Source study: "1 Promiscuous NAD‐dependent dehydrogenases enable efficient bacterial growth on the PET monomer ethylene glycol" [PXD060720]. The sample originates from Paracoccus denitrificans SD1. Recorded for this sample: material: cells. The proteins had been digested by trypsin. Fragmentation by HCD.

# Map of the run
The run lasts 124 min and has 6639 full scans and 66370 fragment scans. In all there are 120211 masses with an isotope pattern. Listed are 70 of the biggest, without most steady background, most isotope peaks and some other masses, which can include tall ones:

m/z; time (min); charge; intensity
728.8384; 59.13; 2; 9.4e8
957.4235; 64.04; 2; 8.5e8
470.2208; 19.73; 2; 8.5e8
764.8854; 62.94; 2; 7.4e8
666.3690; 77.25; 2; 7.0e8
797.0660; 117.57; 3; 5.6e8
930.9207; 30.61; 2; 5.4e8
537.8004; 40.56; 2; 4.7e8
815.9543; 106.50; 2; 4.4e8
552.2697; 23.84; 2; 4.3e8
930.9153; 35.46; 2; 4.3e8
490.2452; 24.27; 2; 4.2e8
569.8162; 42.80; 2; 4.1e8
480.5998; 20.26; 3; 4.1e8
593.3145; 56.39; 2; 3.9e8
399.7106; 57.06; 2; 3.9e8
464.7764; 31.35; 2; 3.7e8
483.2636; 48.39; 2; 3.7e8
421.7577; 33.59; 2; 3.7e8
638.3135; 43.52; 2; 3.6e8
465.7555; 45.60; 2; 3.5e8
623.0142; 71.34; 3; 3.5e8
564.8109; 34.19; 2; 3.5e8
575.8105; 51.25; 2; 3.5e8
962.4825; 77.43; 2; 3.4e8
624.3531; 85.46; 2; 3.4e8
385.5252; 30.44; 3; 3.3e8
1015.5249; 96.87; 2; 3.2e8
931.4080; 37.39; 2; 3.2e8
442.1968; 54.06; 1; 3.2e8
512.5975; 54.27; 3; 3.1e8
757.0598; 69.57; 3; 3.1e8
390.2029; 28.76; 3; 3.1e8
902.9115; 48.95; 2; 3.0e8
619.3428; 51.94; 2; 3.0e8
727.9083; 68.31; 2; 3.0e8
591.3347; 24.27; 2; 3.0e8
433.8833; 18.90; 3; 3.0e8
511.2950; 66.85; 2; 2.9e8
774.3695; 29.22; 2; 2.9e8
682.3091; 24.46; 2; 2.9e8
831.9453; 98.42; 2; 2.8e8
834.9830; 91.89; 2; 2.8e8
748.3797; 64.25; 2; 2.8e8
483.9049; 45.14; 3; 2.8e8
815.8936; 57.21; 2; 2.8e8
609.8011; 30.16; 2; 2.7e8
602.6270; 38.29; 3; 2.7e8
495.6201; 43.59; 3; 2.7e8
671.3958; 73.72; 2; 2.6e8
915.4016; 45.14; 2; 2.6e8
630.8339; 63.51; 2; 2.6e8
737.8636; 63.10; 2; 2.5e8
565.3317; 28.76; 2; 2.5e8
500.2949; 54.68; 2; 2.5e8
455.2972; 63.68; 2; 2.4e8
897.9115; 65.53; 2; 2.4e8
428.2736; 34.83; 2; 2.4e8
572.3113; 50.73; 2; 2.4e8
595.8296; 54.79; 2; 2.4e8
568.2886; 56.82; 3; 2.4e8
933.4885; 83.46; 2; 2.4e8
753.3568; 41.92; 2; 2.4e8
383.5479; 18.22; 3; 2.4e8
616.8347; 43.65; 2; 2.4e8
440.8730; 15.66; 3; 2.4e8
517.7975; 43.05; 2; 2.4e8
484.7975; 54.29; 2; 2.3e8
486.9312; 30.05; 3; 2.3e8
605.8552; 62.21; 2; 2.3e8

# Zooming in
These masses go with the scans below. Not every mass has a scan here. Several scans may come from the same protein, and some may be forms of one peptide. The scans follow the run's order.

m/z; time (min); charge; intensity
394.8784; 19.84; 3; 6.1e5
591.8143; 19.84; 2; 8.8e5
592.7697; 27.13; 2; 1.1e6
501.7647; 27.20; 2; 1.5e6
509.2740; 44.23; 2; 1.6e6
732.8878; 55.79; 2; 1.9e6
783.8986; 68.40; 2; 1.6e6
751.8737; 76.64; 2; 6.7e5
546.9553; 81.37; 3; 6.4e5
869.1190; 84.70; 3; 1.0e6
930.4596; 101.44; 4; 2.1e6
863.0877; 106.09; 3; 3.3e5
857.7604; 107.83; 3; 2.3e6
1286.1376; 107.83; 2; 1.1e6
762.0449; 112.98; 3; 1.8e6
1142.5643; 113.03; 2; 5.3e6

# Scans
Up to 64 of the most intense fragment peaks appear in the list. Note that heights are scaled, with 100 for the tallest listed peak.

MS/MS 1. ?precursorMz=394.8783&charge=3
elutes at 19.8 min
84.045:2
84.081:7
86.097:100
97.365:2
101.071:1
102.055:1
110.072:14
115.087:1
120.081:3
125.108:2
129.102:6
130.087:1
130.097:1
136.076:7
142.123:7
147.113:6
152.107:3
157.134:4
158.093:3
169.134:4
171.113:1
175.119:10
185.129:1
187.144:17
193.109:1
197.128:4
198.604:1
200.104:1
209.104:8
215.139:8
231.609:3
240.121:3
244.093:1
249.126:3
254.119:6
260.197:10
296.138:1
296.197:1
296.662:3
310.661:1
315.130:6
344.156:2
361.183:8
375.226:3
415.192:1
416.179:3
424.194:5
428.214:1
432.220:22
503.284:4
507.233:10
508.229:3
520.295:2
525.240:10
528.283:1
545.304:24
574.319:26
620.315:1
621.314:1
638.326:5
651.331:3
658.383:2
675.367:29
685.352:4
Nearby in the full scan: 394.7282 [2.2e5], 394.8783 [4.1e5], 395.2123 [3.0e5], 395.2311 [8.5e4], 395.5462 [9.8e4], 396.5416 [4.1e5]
Rank 1: HASQTLLAGER
Match confidence: confident
Could also be: none in contention
Protein: Aldehyde dehydrogenase (Pden_4548, A1BAR7)
Assigned peaks:
  86.097 immonium L/I
  545.304 y5
  432.220 y4
  187.144 TL-28 internal
  110.072 immonium H
  175.119 y1
  525.240 b5
  507.233 b5-18
  361.183 y3
  215.139 TL internal
  209.104 b2
  254.119 b5-18^2
  424.194 b4
  638.326 b6
  157.134 LA-28 internal
  197.128 TL-18 internal
  158.093 y1-17
  344.156 y3-17
  658.383 y6
  84.045 immonium E-18
  296.138 b3
  620.315 b6-18
  185.129 LA internal
  415.192 y4-17
  101.071 immonium Q
  310.661 b6-18^2
  528.283 y5-17
  102.055 immonium E

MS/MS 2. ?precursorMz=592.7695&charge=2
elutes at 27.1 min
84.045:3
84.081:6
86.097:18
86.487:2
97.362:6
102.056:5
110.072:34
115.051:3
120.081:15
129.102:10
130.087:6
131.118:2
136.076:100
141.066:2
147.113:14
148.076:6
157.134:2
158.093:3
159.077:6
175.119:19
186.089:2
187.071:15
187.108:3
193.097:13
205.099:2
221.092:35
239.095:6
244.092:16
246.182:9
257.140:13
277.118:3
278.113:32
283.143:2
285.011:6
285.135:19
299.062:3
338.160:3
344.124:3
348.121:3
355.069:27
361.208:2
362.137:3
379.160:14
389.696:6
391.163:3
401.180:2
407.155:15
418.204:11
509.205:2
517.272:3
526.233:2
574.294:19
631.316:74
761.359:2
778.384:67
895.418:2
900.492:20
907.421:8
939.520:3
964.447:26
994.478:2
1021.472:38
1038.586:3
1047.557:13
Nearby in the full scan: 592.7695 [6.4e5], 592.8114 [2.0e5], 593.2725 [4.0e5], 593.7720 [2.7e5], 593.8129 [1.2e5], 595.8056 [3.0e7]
Rank 1: YGGEFGGVNER
Match confidence: confident
Could also be: none in contention
Protein: Aldehyde dehydrogenase (Pden_4548, A1BAR7)
Assigned peaks:
  136.076 immonium Y
  631.316 y6
  778.384 y7
  1021.472 y10
  221.092 b2
  278.113 b3
  964.447 y9
  175.119 y1
  574.294 y5
  244.092 NE internal
  120.081 immonium F
  187.071 GE internal
  407.155 b4
  379.160 a4
  193.097 a2
  418.204 y3
  907.421 y8
  389.696 y7^2
  159.077 GE-28 internal
  102.056 immonium E
  277.118 EF internal
  517.272 y4
  115.051 GG internal
  391.163 GGEF internal
  84.045 immonium E-18
  158.093 y1-17
  205.099 FG internal
  401.180 y3-17
  761.359 y7-17

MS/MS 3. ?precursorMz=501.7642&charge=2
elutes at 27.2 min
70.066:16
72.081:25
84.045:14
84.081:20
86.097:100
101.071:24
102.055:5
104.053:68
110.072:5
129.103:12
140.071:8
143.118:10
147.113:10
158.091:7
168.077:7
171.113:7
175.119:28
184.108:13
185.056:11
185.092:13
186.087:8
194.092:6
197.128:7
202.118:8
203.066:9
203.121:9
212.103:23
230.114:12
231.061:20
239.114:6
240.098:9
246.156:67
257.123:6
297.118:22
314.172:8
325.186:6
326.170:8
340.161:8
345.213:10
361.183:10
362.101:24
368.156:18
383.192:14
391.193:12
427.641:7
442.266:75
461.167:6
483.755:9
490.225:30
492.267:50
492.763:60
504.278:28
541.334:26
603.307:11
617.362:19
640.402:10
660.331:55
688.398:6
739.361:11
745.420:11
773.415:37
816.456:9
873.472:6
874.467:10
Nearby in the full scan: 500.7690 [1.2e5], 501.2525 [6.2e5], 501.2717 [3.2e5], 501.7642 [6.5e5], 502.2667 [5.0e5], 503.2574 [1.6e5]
Rank 1: QTLGIEDAR
Match confidence: confident
Could also be: none in contention
Protein: Aldehyde dehydrogenase (Pden_4548, A1BAR7)
Assigned peaks:
  86.097 immonium L/I
  246.156 y2
  492.763 p-18^2
  660.331 y6
  773.415 y7
  490.225 y4
  175.119 y1
  101.071 a1
  212.103 b2-18
  383.192 b4-17
  84.045 immonium E-18
  230.114 b2
  739.361 b7-18
  603.307 y5
  361.183 y3
  143.118 LG-28 internal
  874.467 y8
  202.118 a2
  326.170 b3-17
  158.091 y1-17
  171.113 LG internal
  325.186 b3-18
  102.055 immonium E
Further peaks fit a co-eluting peptide: DDMVVPPTK (2+), giving y1 147.113, b2 231.061, y3 345.213, b3 362.101, y4 442.266, b4 461.167, y5 541.334, y6 640.402

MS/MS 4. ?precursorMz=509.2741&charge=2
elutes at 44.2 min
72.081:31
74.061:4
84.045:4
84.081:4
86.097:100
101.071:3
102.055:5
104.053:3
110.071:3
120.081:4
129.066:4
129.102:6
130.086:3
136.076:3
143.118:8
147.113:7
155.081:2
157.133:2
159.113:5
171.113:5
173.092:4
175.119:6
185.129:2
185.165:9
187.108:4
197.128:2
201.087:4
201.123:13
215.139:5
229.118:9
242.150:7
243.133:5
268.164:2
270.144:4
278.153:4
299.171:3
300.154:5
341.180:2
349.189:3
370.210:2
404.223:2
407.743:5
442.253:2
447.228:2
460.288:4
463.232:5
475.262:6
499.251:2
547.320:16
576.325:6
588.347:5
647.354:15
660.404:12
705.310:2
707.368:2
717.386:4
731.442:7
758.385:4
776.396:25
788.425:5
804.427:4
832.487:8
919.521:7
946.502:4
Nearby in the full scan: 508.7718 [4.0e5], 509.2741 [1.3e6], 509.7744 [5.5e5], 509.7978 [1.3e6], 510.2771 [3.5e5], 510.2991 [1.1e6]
Rank 1: AGIEALNAMK
Match confidence: confident
Could also be: none in contention
Protein: Aldehyde dehydrogenase (Pden_4548, A1BAR7)
Assigned peaks:
  86.097 immonium L/I
  776.396 y7
  647.354 y6
  143.118 GI-28 internal
  242.150 b3
  147.113 y1
  129.102 y1-18
  215.139 IE-28 internal
  463.232 y4
  171.113 GI internal
  243.133 IE internal
  102.055 immonium E
  300.154 GIE internal
  758.385 y7-18
  84.081 immonium K-17
  173.092 EA-28 internal
  84.045 immonium E-18
  129.066 b2
  278.153 y2
  946.502 y9
  201.087 EA internal
  130.086 y1-17
  101.071 a2
  104.053 immonium M
  299.171 ALN internal
  349.189 y3
  185.129 AL internal
  370.210 ALNA internal
  157.133 AL-28 internal
Further peaks fit a co-eluting peptide: VSTALSALTR (2+), giving y1 175.119, b2 187.108, y4 460.288, y5 547.320, y6 660.404, y7 731.442, y8 832.487, y9 919.521

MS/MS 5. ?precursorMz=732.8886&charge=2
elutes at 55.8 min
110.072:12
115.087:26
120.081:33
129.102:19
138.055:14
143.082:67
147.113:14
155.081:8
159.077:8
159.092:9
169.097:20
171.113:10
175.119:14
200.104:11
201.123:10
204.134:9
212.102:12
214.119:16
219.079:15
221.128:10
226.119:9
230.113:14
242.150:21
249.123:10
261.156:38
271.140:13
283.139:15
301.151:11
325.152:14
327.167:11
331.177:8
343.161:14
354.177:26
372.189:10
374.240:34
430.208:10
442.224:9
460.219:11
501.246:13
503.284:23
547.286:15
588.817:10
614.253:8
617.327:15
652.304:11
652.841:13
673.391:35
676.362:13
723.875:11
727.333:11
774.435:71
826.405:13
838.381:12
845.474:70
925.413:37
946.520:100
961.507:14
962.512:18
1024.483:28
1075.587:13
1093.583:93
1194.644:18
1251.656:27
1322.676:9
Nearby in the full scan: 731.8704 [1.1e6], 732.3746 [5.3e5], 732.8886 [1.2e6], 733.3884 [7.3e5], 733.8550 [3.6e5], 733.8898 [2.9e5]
Rank 1: AAAGTFTATGLELGGK
Match confidence: confident
Could also be: none in contention
Protein: Aldehyde dehydrogenase (Pden_4548, A1BAR7)
Assigned peaks:
  946.520 y10
  1093.583 y11
  774.435 y8
  845.474 y9
  143.082 b2
  261.156 y3
  673.391 y7
  374.240 y4
  120.081 immonium F
  1251.656 y13
  354.177 b5-18
  115.087 a2
  503.284 y5
  129.102 y1-18
  1194.644 y12
  214.119 b3
  617.327 y13-18^2
  230.113 AGT internal
  147.113 y1
  1075.587 y11-18
  271.140 b4
  501.246 b6-18
  652.841 y14-18^2
  212.102 AGT-18 internal
  200.104 AAG internal
  301.151 AAGT internal
  249.123 TF internal
  372.189 b5
  221.128 TF-28 internal
  588.817 y12-18^2
  171.113 GL internal
  204.134 y2
  159.077 GT internal
Further peaks fit a co-eluting peptide: EVNVVSWGGAYER (2+), giving y1 175.119, b3 343.161, y6 652.304, y7 838.381, y8 925.413, y9 1024.483

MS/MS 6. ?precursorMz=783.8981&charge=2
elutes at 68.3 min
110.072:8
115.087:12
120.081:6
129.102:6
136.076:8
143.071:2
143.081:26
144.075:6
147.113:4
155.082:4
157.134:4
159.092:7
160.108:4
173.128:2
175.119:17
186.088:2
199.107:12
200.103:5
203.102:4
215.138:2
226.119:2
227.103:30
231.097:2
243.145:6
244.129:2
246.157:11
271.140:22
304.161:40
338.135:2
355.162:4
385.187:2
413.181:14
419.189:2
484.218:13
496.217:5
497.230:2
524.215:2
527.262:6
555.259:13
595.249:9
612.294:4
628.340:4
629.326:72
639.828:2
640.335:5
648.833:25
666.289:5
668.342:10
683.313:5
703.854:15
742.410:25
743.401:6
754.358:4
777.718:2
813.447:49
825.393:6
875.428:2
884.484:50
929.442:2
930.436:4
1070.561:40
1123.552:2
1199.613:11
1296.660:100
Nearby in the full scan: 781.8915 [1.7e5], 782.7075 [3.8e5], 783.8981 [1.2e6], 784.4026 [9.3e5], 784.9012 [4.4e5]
Rank 1: AAQPEWAALPLDER
Match confidence: confident
Could also be: none in contention
Protein: Aldehyde dehydrogenase (Pden_4548, A1BAR7)
Assigned peaks:
  1296.660 y11
  629.326 y5
  884.484 y8
  813.447 y7
  304.161 y2
  1070.561 y9
  227.103 PE internal
  143.081 b2
  742.410 y6
  648.833 y11^2
  271.140 b3
  175.119 y1
  703.854 y12-18^2
  413.181 PEW internal
  484.218 PEWA internal
  555.259 PEWAA internal
  115.087 a2
  199.107 PE-28 internal
  1199.613 y10
  668.342 PEWAAL internal
  159.092 immonium W
  243.145 a3
  825.393 b8
  200.103 AQ internal
  683.313 b6
  666.289 b6-17
  355.162 QPE internal
  612.294 y5-17
  754.358 b7
  497.230 b5
  226.119 QP internal
  639.828 y11-18^2
  419.189 y3

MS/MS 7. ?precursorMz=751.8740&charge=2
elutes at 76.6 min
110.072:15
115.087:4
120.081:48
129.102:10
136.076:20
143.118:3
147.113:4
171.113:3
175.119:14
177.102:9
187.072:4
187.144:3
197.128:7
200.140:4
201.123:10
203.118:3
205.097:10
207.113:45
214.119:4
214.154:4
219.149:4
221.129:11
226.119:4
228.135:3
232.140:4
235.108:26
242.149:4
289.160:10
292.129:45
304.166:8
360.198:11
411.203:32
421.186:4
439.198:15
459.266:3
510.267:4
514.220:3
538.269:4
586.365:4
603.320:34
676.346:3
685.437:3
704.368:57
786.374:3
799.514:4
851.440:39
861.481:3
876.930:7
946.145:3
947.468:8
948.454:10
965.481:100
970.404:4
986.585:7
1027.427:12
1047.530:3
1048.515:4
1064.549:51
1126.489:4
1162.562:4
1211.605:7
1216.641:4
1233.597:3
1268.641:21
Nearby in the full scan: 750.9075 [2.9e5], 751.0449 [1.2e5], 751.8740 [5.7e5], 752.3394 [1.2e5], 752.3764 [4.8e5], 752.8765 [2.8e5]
Rank 1: SFGFVNFTGSVAGGR
Match confidence: confident
Could also be: none in contention
Protein: Aldehyde dehydrogenase (Pden_4548, A1BAR7)
Assigned peaks:
  965.481 y10
  704.368 y8
  1064.549 y11
  120.081 immonium F
  207.113 a2
  292.129 b3
  851.440 y9
  603.320 y7
  411.203 a4
  235.108 b2
  1268.641 y13
  439.198 b4
  175.119 y1
  360.198 y4
  289.160 y3
  948.454 y10-17
  205.097 FG internal
  177.102 FG-28 internal
  304.166 GFV internal
  947.468 y10-18
  214.119 VN internal
  510.267 a5
  421.186 b4-18
  232.140 y2
  538.269 b5
  171.113 VA internal
  143.118 VA-28 internal
  228.135 VAG internal
  1047.530 y11-17
  459.266 y5

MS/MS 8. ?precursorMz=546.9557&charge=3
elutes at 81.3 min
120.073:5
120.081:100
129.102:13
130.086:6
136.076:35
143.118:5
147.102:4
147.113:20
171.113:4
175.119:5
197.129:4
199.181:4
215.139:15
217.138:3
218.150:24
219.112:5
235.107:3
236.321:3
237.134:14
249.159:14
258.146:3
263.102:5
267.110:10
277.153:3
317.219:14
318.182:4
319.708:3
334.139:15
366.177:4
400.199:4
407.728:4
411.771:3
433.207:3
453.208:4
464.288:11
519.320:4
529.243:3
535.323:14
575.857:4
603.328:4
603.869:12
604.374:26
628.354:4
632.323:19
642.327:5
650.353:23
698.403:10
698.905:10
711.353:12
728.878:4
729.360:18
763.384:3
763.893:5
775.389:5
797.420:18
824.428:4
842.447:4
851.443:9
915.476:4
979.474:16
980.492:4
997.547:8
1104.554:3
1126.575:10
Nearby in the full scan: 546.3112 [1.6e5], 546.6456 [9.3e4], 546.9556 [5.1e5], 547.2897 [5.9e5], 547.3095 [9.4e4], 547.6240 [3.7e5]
Rank 1: IYVHESLFDAFVAK
Match confidence: confident
Could also be: none in contention
Protein: Aldehyde dehydrogenase (Pden_4548, A1BAR7)
Assigned peaks:
  120.081 immonium F
  136.076 immonium Y
  218.150 y2
  650.353 y6
  147.113 y1
  632.323 y11^2
  729.360 b6
  797.420 y7
  334.139 FDA internal
  249.159 a2
  237.134 VH internal
  317.219 y3
  535.323 y5
  129.102 y1-18
  711.353 b12^2
  464.288 y4
  1126.575 y10
  267.110 HE internal
  997.547 y9
  130.086 y1-17
  263.102 FD internal
  642.327 b5
  143.118 VA-28 internal
  219.112 AF internal
  171.113 VA internal
  824.428 b7-18
  453.208 VHES internal
  842.447 b7
  400.199 YVH internal
  980.492 y9-17
  318.182 AFV internal
  366.177 VHE internal
  277.153 b2
  235.107 FD-28 internal
  529.243 YVHE internal
  433.207 DAFV internal
  1104.554 b9
  763.384 y13^2

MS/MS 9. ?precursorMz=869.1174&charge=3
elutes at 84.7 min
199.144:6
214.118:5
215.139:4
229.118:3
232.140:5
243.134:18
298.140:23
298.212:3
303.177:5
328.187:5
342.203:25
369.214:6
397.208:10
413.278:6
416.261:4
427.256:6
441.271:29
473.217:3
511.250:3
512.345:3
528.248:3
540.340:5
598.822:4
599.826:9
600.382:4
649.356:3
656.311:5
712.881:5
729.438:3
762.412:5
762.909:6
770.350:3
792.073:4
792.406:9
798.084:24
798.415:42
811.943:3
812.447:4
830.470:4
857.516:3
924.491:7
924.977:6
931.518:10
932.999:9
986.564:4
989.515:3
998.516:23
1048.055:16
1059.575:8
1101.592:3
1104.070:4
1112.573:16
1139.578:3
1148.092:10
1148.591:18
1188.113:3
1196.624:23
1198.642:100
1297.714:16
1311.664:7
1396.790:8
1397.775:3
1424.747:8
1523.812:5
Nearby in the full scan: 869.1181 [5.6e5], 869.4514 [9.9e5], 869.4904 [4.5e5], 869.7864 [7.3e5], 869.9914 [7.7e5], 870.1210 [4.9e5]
Rank 1: GGVPAEVMQNVVLDHQTTEALIAGR
Match confidence: confident
Could also be: none in contention
Protein: Aldehyde dehydrogenase (Pden_4548, A1BAR7)
Assigned peaks:
  798.415 y22^3 13C
  798.084 y22^3
  1196.624 y11
  998.516 y18^2
  298.140 PAE internal
  1148.591 y21^2 13C
  1112.573 y20^2
  1048.055 y19^2
  397.208 VPAE internal
  1148.092 y21^2
  931.518 y9
  932.999 y17^2
  1424.747 y13
  1059.575 y10
  1311.664 y12
  924.491 y17-17^2
  427.256 VVLD internal
  762.909 y14^2 13C
  1523.812 y14
  328.187 VLD internal
  712.881 y13^2
  303.177 y3
  214.118 b3
  232.140 y2
  656.311 PAEVMQ internal
  762.412 y14^2
  416.261 y4
  812.447 y15^2 13C
  1104.070 y20-17^2
  830.470 y8
  598.822 y11^2
  600.382 y6
  473.217 VMQN internal
  1188.113 y22-17^2
  811.943 y15^2
  298.212 ALI internal
  528.248 PAEVM internal
  1139.578 y21-17^2
  989.515 y18-18^2
  511.250 b6
Further peaks fit a co-eluting peptide: IEVVVPDEQLSLAIGR (2+), giving b2 243.134, b3 342.203, b4 441.271, b5 540.340, y8 857.516, y9 986.564, y10 1101.592, y11 1198.642, y12 1297.714

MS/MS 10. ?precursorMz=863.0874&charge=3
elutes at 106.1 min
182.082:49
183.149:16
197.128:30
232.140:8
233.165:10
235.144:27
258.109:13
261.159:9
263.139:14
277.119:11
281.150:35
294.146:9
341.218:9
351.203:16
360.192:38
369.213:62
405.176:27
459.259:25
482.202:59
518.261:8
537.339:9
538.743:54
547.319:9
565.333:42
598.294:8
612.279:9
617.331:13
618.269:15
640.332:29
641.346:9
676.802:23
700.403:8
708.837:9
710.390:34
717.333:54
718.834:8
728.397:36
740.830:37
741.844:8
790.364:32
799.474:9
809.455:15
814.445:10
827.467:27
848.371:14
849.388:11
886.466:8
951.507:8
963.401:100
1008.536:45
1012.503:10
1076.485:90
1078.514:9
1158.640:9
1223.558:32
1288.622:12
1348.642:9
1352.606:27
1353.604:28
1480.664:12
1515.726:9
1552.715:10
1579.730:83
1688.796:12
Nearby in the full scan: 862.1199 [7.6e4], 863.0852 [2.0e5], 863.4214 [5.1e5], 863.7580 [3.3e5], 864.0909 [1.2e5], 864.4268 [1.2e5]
Rank 1: M(+15.99)RNEAVMDLFEQVPIGTPVYVY
Match confidence: confident
Could also be: none in contention
Protein: ErfK/YbiS/YcfS/YnhG family protein (Pden_0522, A1AZE0)
Assigned peaks:
  963.401 b8
  1076.485 b9
  1579.730 b13
  369.213 PIGT internal
  482.202 b8^2
  717.333 b6
  538.743 b9^2
  182.082 y1
  1008.536 y9
  565.333 PIGTPV internal
  360.192 PVY internal
  740.830 b12^2
  281.150 y2
  1223.558 b10
  790.364 b13^2
  197.128 VP internal
  640.332 y5
  1353.604 b11 13C
  405.176 FEQ internal
  1352.606 b11
  459.259 PVYV internal
  676.802 b11^2
  618.269 b5
  848.371 b7
  263.139 y2-18
  258.109 EQ internal
  1480.664 b12
  277.119 FE internal
  233.165 LF-28 internal
  261.159 LF internal
  1515.726 b13-64
  612.279 b10^2
  518.261 LFEQ internal

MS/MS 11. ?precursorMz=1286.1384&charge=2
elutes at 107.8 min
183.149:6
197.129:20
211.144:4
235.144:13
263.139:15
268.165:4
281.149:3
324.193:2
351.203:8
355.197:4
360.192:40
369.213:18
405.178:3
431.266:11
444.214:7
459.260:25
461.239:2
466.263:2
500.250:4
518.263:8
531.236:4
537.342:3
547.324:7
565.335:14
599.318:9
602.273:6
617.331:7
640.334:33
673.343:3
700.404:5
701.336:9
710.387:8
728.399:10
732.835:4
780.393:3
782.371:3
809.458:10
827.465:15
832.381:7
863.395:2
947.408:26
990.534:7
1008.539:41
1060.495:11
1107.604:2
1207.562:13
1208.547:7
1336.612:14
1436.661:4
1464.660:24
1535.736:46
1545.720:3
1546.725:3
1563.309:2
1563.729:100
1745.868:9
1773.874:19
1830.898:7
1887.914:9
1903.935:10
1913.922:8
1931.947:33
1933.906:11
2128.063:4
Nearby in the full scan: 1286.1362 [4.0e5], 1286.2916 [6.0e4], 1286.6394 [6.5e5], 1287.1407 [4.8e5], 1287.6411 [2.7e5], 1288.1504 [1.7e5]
Compared with scan 10, this peptide measures about 15.98 Da lighter. Shared peaks include scan 10's y2, y5 and y9. Moved by the same mass: that scan's b7 to 832.381, b8 to 947.408, b9 to 1060.495, b10 to 1207.562, b11 to 1336.612.
Rank 1: MRNEAVMDLFEQVPIGTPVYVY
Match confidence: confident
Could also be: none in contention
Protein: ErfK/YbiS/YcfS/YnhG family protein (Pden_0522, A1AZE0)
Assigned peaks:
  1563.729 b13
  1535.736 a13
  1008.539 y9
  360.192 PVY internal
  1931.947 b17
  640.334 y5
  947.408 b8
  459.260 PVYV internal
  1464.660 b12
  197.129 VP internal
  1773.874 b15
  369.213 PIGT internal
  263.139 y2-18
  1336.612 b11
  565.335 PIGTPV internal
  1207.562 b10
  1060.495 b9
  1903.935 a17
  1745.868 a15
  701.336 b6
  1913.922 b17-18
  518.263 LFEQ internal
  832.381 b7
  444.214 y3
  990.534 y9-18
  1830.898 b16
  183.149 PI-28 internal
  602.273 b5
  732.835 b12^2
  1436.661 a12
  531.236 b4
  211.144 PI internal
  355.197 GTPV internal
  268.165 PIG internal
  2128.063 b19
  673.343 a6
  405.178 FEQ internal
  1546.725 b13-18 13C
  782.371 b13^2
  780.393 y7-18
  281.149 y2
  1545.720 b13-18
  1107.604 y10
  466.263 PIGTP internal
  461.239 TPVY internal

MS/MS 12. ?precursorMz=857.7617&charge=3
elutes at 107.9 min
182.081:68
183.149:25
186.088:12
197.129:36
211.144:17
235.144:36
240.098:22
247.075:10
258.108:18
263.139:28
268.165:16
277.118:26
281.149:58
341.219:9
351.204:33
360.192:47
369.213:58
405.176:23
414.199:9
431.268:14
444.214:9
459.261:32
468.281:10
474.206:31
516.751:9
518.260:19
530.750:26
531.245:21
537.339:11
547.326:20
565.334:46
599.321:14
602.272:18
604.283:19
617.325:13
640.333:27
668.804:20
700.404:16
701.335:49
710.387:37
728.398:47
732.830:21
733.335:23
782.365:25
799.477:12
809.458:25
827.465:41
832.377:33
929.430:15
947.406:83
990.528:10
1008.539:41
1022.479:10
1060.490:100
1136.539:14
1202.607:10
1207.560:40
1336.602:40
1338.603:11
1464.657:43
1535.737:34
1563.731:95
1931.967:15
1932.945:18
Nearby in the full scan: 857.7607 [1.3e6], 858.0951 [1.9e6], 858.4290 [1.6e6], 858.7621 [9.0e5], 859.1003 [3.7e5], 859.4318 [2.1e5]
The same neutral mass as scan 11, in a different charge state and at about the same time. The peaks in common include that scan's b12, b12^2, b13, b13^2, y2, y3, y5 and y9.
Rank 1: MRNEAVMDLFEQVPIGTPVYVY
Match confidence: confident
Could also be: none in contention
Protein: ErfK/YbiS/YcfS/YnhG family protein (Pden_0522, A1AZE0)
Assigned peaks:
  1060.490 b9
  1563.731 b13
  947.406 b8
  182.081 y1
  281.149 y2
  369.213 PIGT internal
  701.335 b6
  360.192 PVY internal
  565.334 PIGTPV internal
  1464.657 b12
  1008.539 y9
  1336.602 b11
  1207.560 b10
  197.129 VP internal
  1535.737 a13
  832.377 b7
  459.261 PVYV internal
  474.206 b8^2
  263.139 y2-18
  640.333 y5
  530.750 b9^2
  277.118 FE internal
  782.365 b13^2
  183.149 PI-28 internal
  405.176 FEQ internal
  733.335 b12^2 13C
  240.098 EQ-18 internal
  732.830 b12^2
  668.804 b11^2
  604.283 b10^2
  518.260 LFEQ internal
  258.108 EQ internal
  602.272 b5
  211.144 PI internal
  268.165 PIG internal
  990.528 y9-18
  247.075 MD internal
  444.214 y3
  414.199 NEAV internal

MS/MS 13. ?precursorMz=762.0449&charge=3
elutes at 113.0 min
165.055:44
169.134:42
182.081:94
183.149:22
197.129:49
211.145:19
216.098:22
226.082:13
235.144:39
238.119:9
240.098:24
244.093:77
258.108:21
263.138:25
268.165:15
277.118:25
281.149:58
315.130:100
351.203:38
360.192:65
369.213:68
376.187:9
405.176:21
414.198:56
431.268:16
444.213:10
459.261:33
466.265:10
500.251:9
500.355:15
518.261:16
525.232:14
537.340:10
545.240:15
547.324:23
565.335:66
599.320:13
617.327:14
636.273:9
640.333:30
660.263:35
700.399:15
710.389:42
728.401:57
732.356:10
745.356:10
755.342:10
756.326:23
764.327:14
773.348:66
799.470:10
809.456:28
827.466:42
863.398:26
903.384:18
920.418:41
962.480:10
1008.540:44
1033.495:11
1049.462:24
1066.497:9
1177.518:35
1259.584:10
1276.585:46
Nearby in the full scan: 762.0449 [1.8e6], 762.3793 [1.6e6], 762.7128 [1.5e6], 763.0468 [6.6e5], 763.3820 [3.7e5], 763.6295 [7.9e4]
Compared with scan 11, this peptide measures about 287.15 Da lighter. Shared peaks include that scan's y2, y3, y5 and y9. Moved by the same mass: that scan's b4 to 244.093 (b2 here), b5 to 315.130 (b3 here), b6 to 414.198 (b4 here), b7 to 545.240 (b5 here), b8 to 660.263 (b6 here).
Rank 1: NEAVMDLFEQVPIGTPVYVY
Match confidence: confident
Could also be: none in contention
Protein: ErfK/YbiS/YcfS/YnhG family protein (Pden_0522, A1AZE0)
Assigned peaks:
  315.130 b3
  182.081 y1
  244.093 b2
  369.213 PIGT internal
  773.348 b7
  565.335 PIGTPV internal
  360.192 PVY internal
  281.149 y2
  414.198 b4
  197.129 VP internal
  1276.585 b11
  1008.540 y9
  169.134 VP-28 internal
  920.418 b8
  1177.518 b10
  660.263 b6
  459.261 PVYV internal
  640.333 y5
  277.118 FE internal
  263.138 y2-18
  1049.462 b9
  240.098 EQ-18 internal
  756.326 b7-17
  183.149 PI-28 internal
  216.098 a2
  258.108 EQ internal
  405.176 FEQ internal
  211.145 PI internal
  903.384 b8-17
  518.261 LFEQ internal
  268.165 PIG internal
  545.240 b5
  226.082 b2-18
  444.213 y3
  755.342 b7-18
  745.356 a7
  466.265 PIGTP internal
  376.187 DLF internal

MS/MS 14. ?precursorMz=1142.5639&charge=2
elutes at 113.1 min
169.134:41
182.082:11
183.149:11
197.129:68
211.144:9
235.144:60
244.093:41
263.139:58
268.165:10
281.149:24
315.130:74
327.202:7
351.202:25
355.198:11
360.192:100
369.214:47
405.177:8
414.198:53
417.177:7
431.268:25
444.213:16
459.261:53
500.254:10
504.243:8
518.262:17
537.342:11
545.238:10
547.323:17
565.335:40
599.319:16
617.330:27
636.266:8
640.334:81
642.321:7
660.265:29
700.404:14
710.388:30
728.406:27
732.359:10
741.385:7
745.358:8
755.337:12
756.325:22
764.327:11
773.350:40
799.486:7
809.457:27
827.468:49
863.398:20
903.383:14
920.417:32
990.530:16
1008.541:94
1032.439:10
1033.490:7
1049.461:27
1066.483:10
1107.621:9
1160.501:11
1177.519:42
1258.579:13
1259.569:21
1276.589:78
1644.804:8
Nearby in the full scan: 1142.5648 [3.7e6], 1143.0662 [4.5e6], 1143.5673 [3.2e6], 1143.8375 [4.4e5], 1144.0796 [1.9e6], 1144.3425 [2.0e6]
The same neutral mass as scan 13, in a different charge state and at about the same time. The peaks in common include scan 13's b9, b10, b11, y1, y2, y3, y5 and y9.
Rank 1: NEAVMDLFEQVPIGTPVYVY
Match confidence: confident
Could also be: none in contention
Protein: ErfK/YbiS/YcfS/YnhG family protein (Pden_0522, A1AZE0)
Assigned peaks:
  360.192 PVY internal
  1008.541 y9
  640.334 y5
  1276.589 b11
  315.130 b3
  197.129 VP internal
  263.139 y2-18
  414.198 b4
  459.261 PVYV internal
  369.214 PIGT internal
  1177.519 b10
  169.134 VP-28 internal
  244.093 b2
  773.350 b7
  565.335 PIGTPV internal
  920.417 b8
  660.265 b6
  1049.461 b9
  281.149 y2
  756.325 b7-17
  1259.569 b11-17
  518.262 LFEQ internal
  444.213 y3
  990.530 y9-18
  1258.579 b11-18
  755.337 b7-18
  1160.501 b10-17
  182.082 y1
  183.149 PI-28 internal
  355.198 GTPV internal
  268.165 PIG internal
  545.238 b5
  1032.439 b9-17
  211.144 PI internal
  405.177 FEQ internal
  1644.804 b15
  504.243 FEQV internal
  745.358 a7
  417.177 AVMD internal
  741.385 y6

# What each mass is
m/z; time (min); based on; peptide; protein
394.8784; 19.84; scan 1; HASQTLLAGER; Aldehyde dehydrogenase (A1BAR7)
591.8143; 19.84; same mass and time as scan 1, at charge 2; HASQTLLAGER; Aldehyde dehydrogenase (A1BAR7)
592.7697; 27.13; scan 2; YGGEFGGVNER; Aldehyde dehydrogenase (A1BAR7)
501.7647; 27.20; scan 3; QTLGIEDAR; Aldehyde dehydrogenase (A1BAR7)
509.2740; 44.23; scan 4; AGIEALNAMK; Aldehyde dehydrogenase (A1BAR7)
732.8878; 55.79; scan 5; AAAGTFTATGLELGGK; Aldehyde dehydrogenase (A1BAR7)
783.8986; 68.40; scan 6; AAQPEWAALPLDER; Aldehyde dehydrogenase (A1BAR7)
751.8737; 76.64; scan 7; SFGFVNFTGSVAGGR; Aldehyde dehydrogenase (A1BAR7)
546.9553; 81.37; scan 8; IYVHESLFDAFVAK; Aldehyde dehydrogenase (A1BAR7)
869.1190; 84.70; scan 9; GGVPAEVMQNVVLDHQTTEALIAGR; Aldehyde dehydrogenase (A1BAR7)
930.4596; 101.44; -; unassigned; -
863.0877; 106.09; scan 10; M(+15.99)RNEAVMDLFEQVPIGTPVYVY; ErfK/YbiS/YcfS/YnhG family protein (A1AZE0)
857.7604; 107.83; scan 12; MRNEAVMDLFEQVPIGTPVYVY; ErfK/YbiS/YcfS/YnhG family protein (A1AZE0)
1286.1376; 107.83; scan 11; MRNEAVMDLFEQVPIGTPVYVY; ErfK/YbiS/YcfS/YnhG family protein (A1AZE0)
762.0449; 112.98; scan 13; NEAVMDLFEQVPIGTPVYVY; ErfK/YbiS/YcfS/YnhG family protein (A1AZE0)
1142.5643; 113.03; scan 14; NEAVMDLFEQVPIGTPVYVY; ErfK/YbiS/YcfS/YnhG family protein (A1AZE0)

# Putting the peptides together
- Scans 1, 2, 3, 4, 5, 6, 7, 8 and 9: 9 peptides of Aldehyde dehydrogenase (Pden_4548, A1BAR7). These scans cover residues 20-28, 36-49, 55-64, 81-91, 157-167, 175-214, 219-234 and 270-283 of its 462 residues.
- Scans 10, 11, 12, 13 and 14: 2 peptides of ErfK/YbiS/YcfS/YnhG family protein (Pden_0522, A1AZE0). These scans cover residues 171-192 of its 192 residues.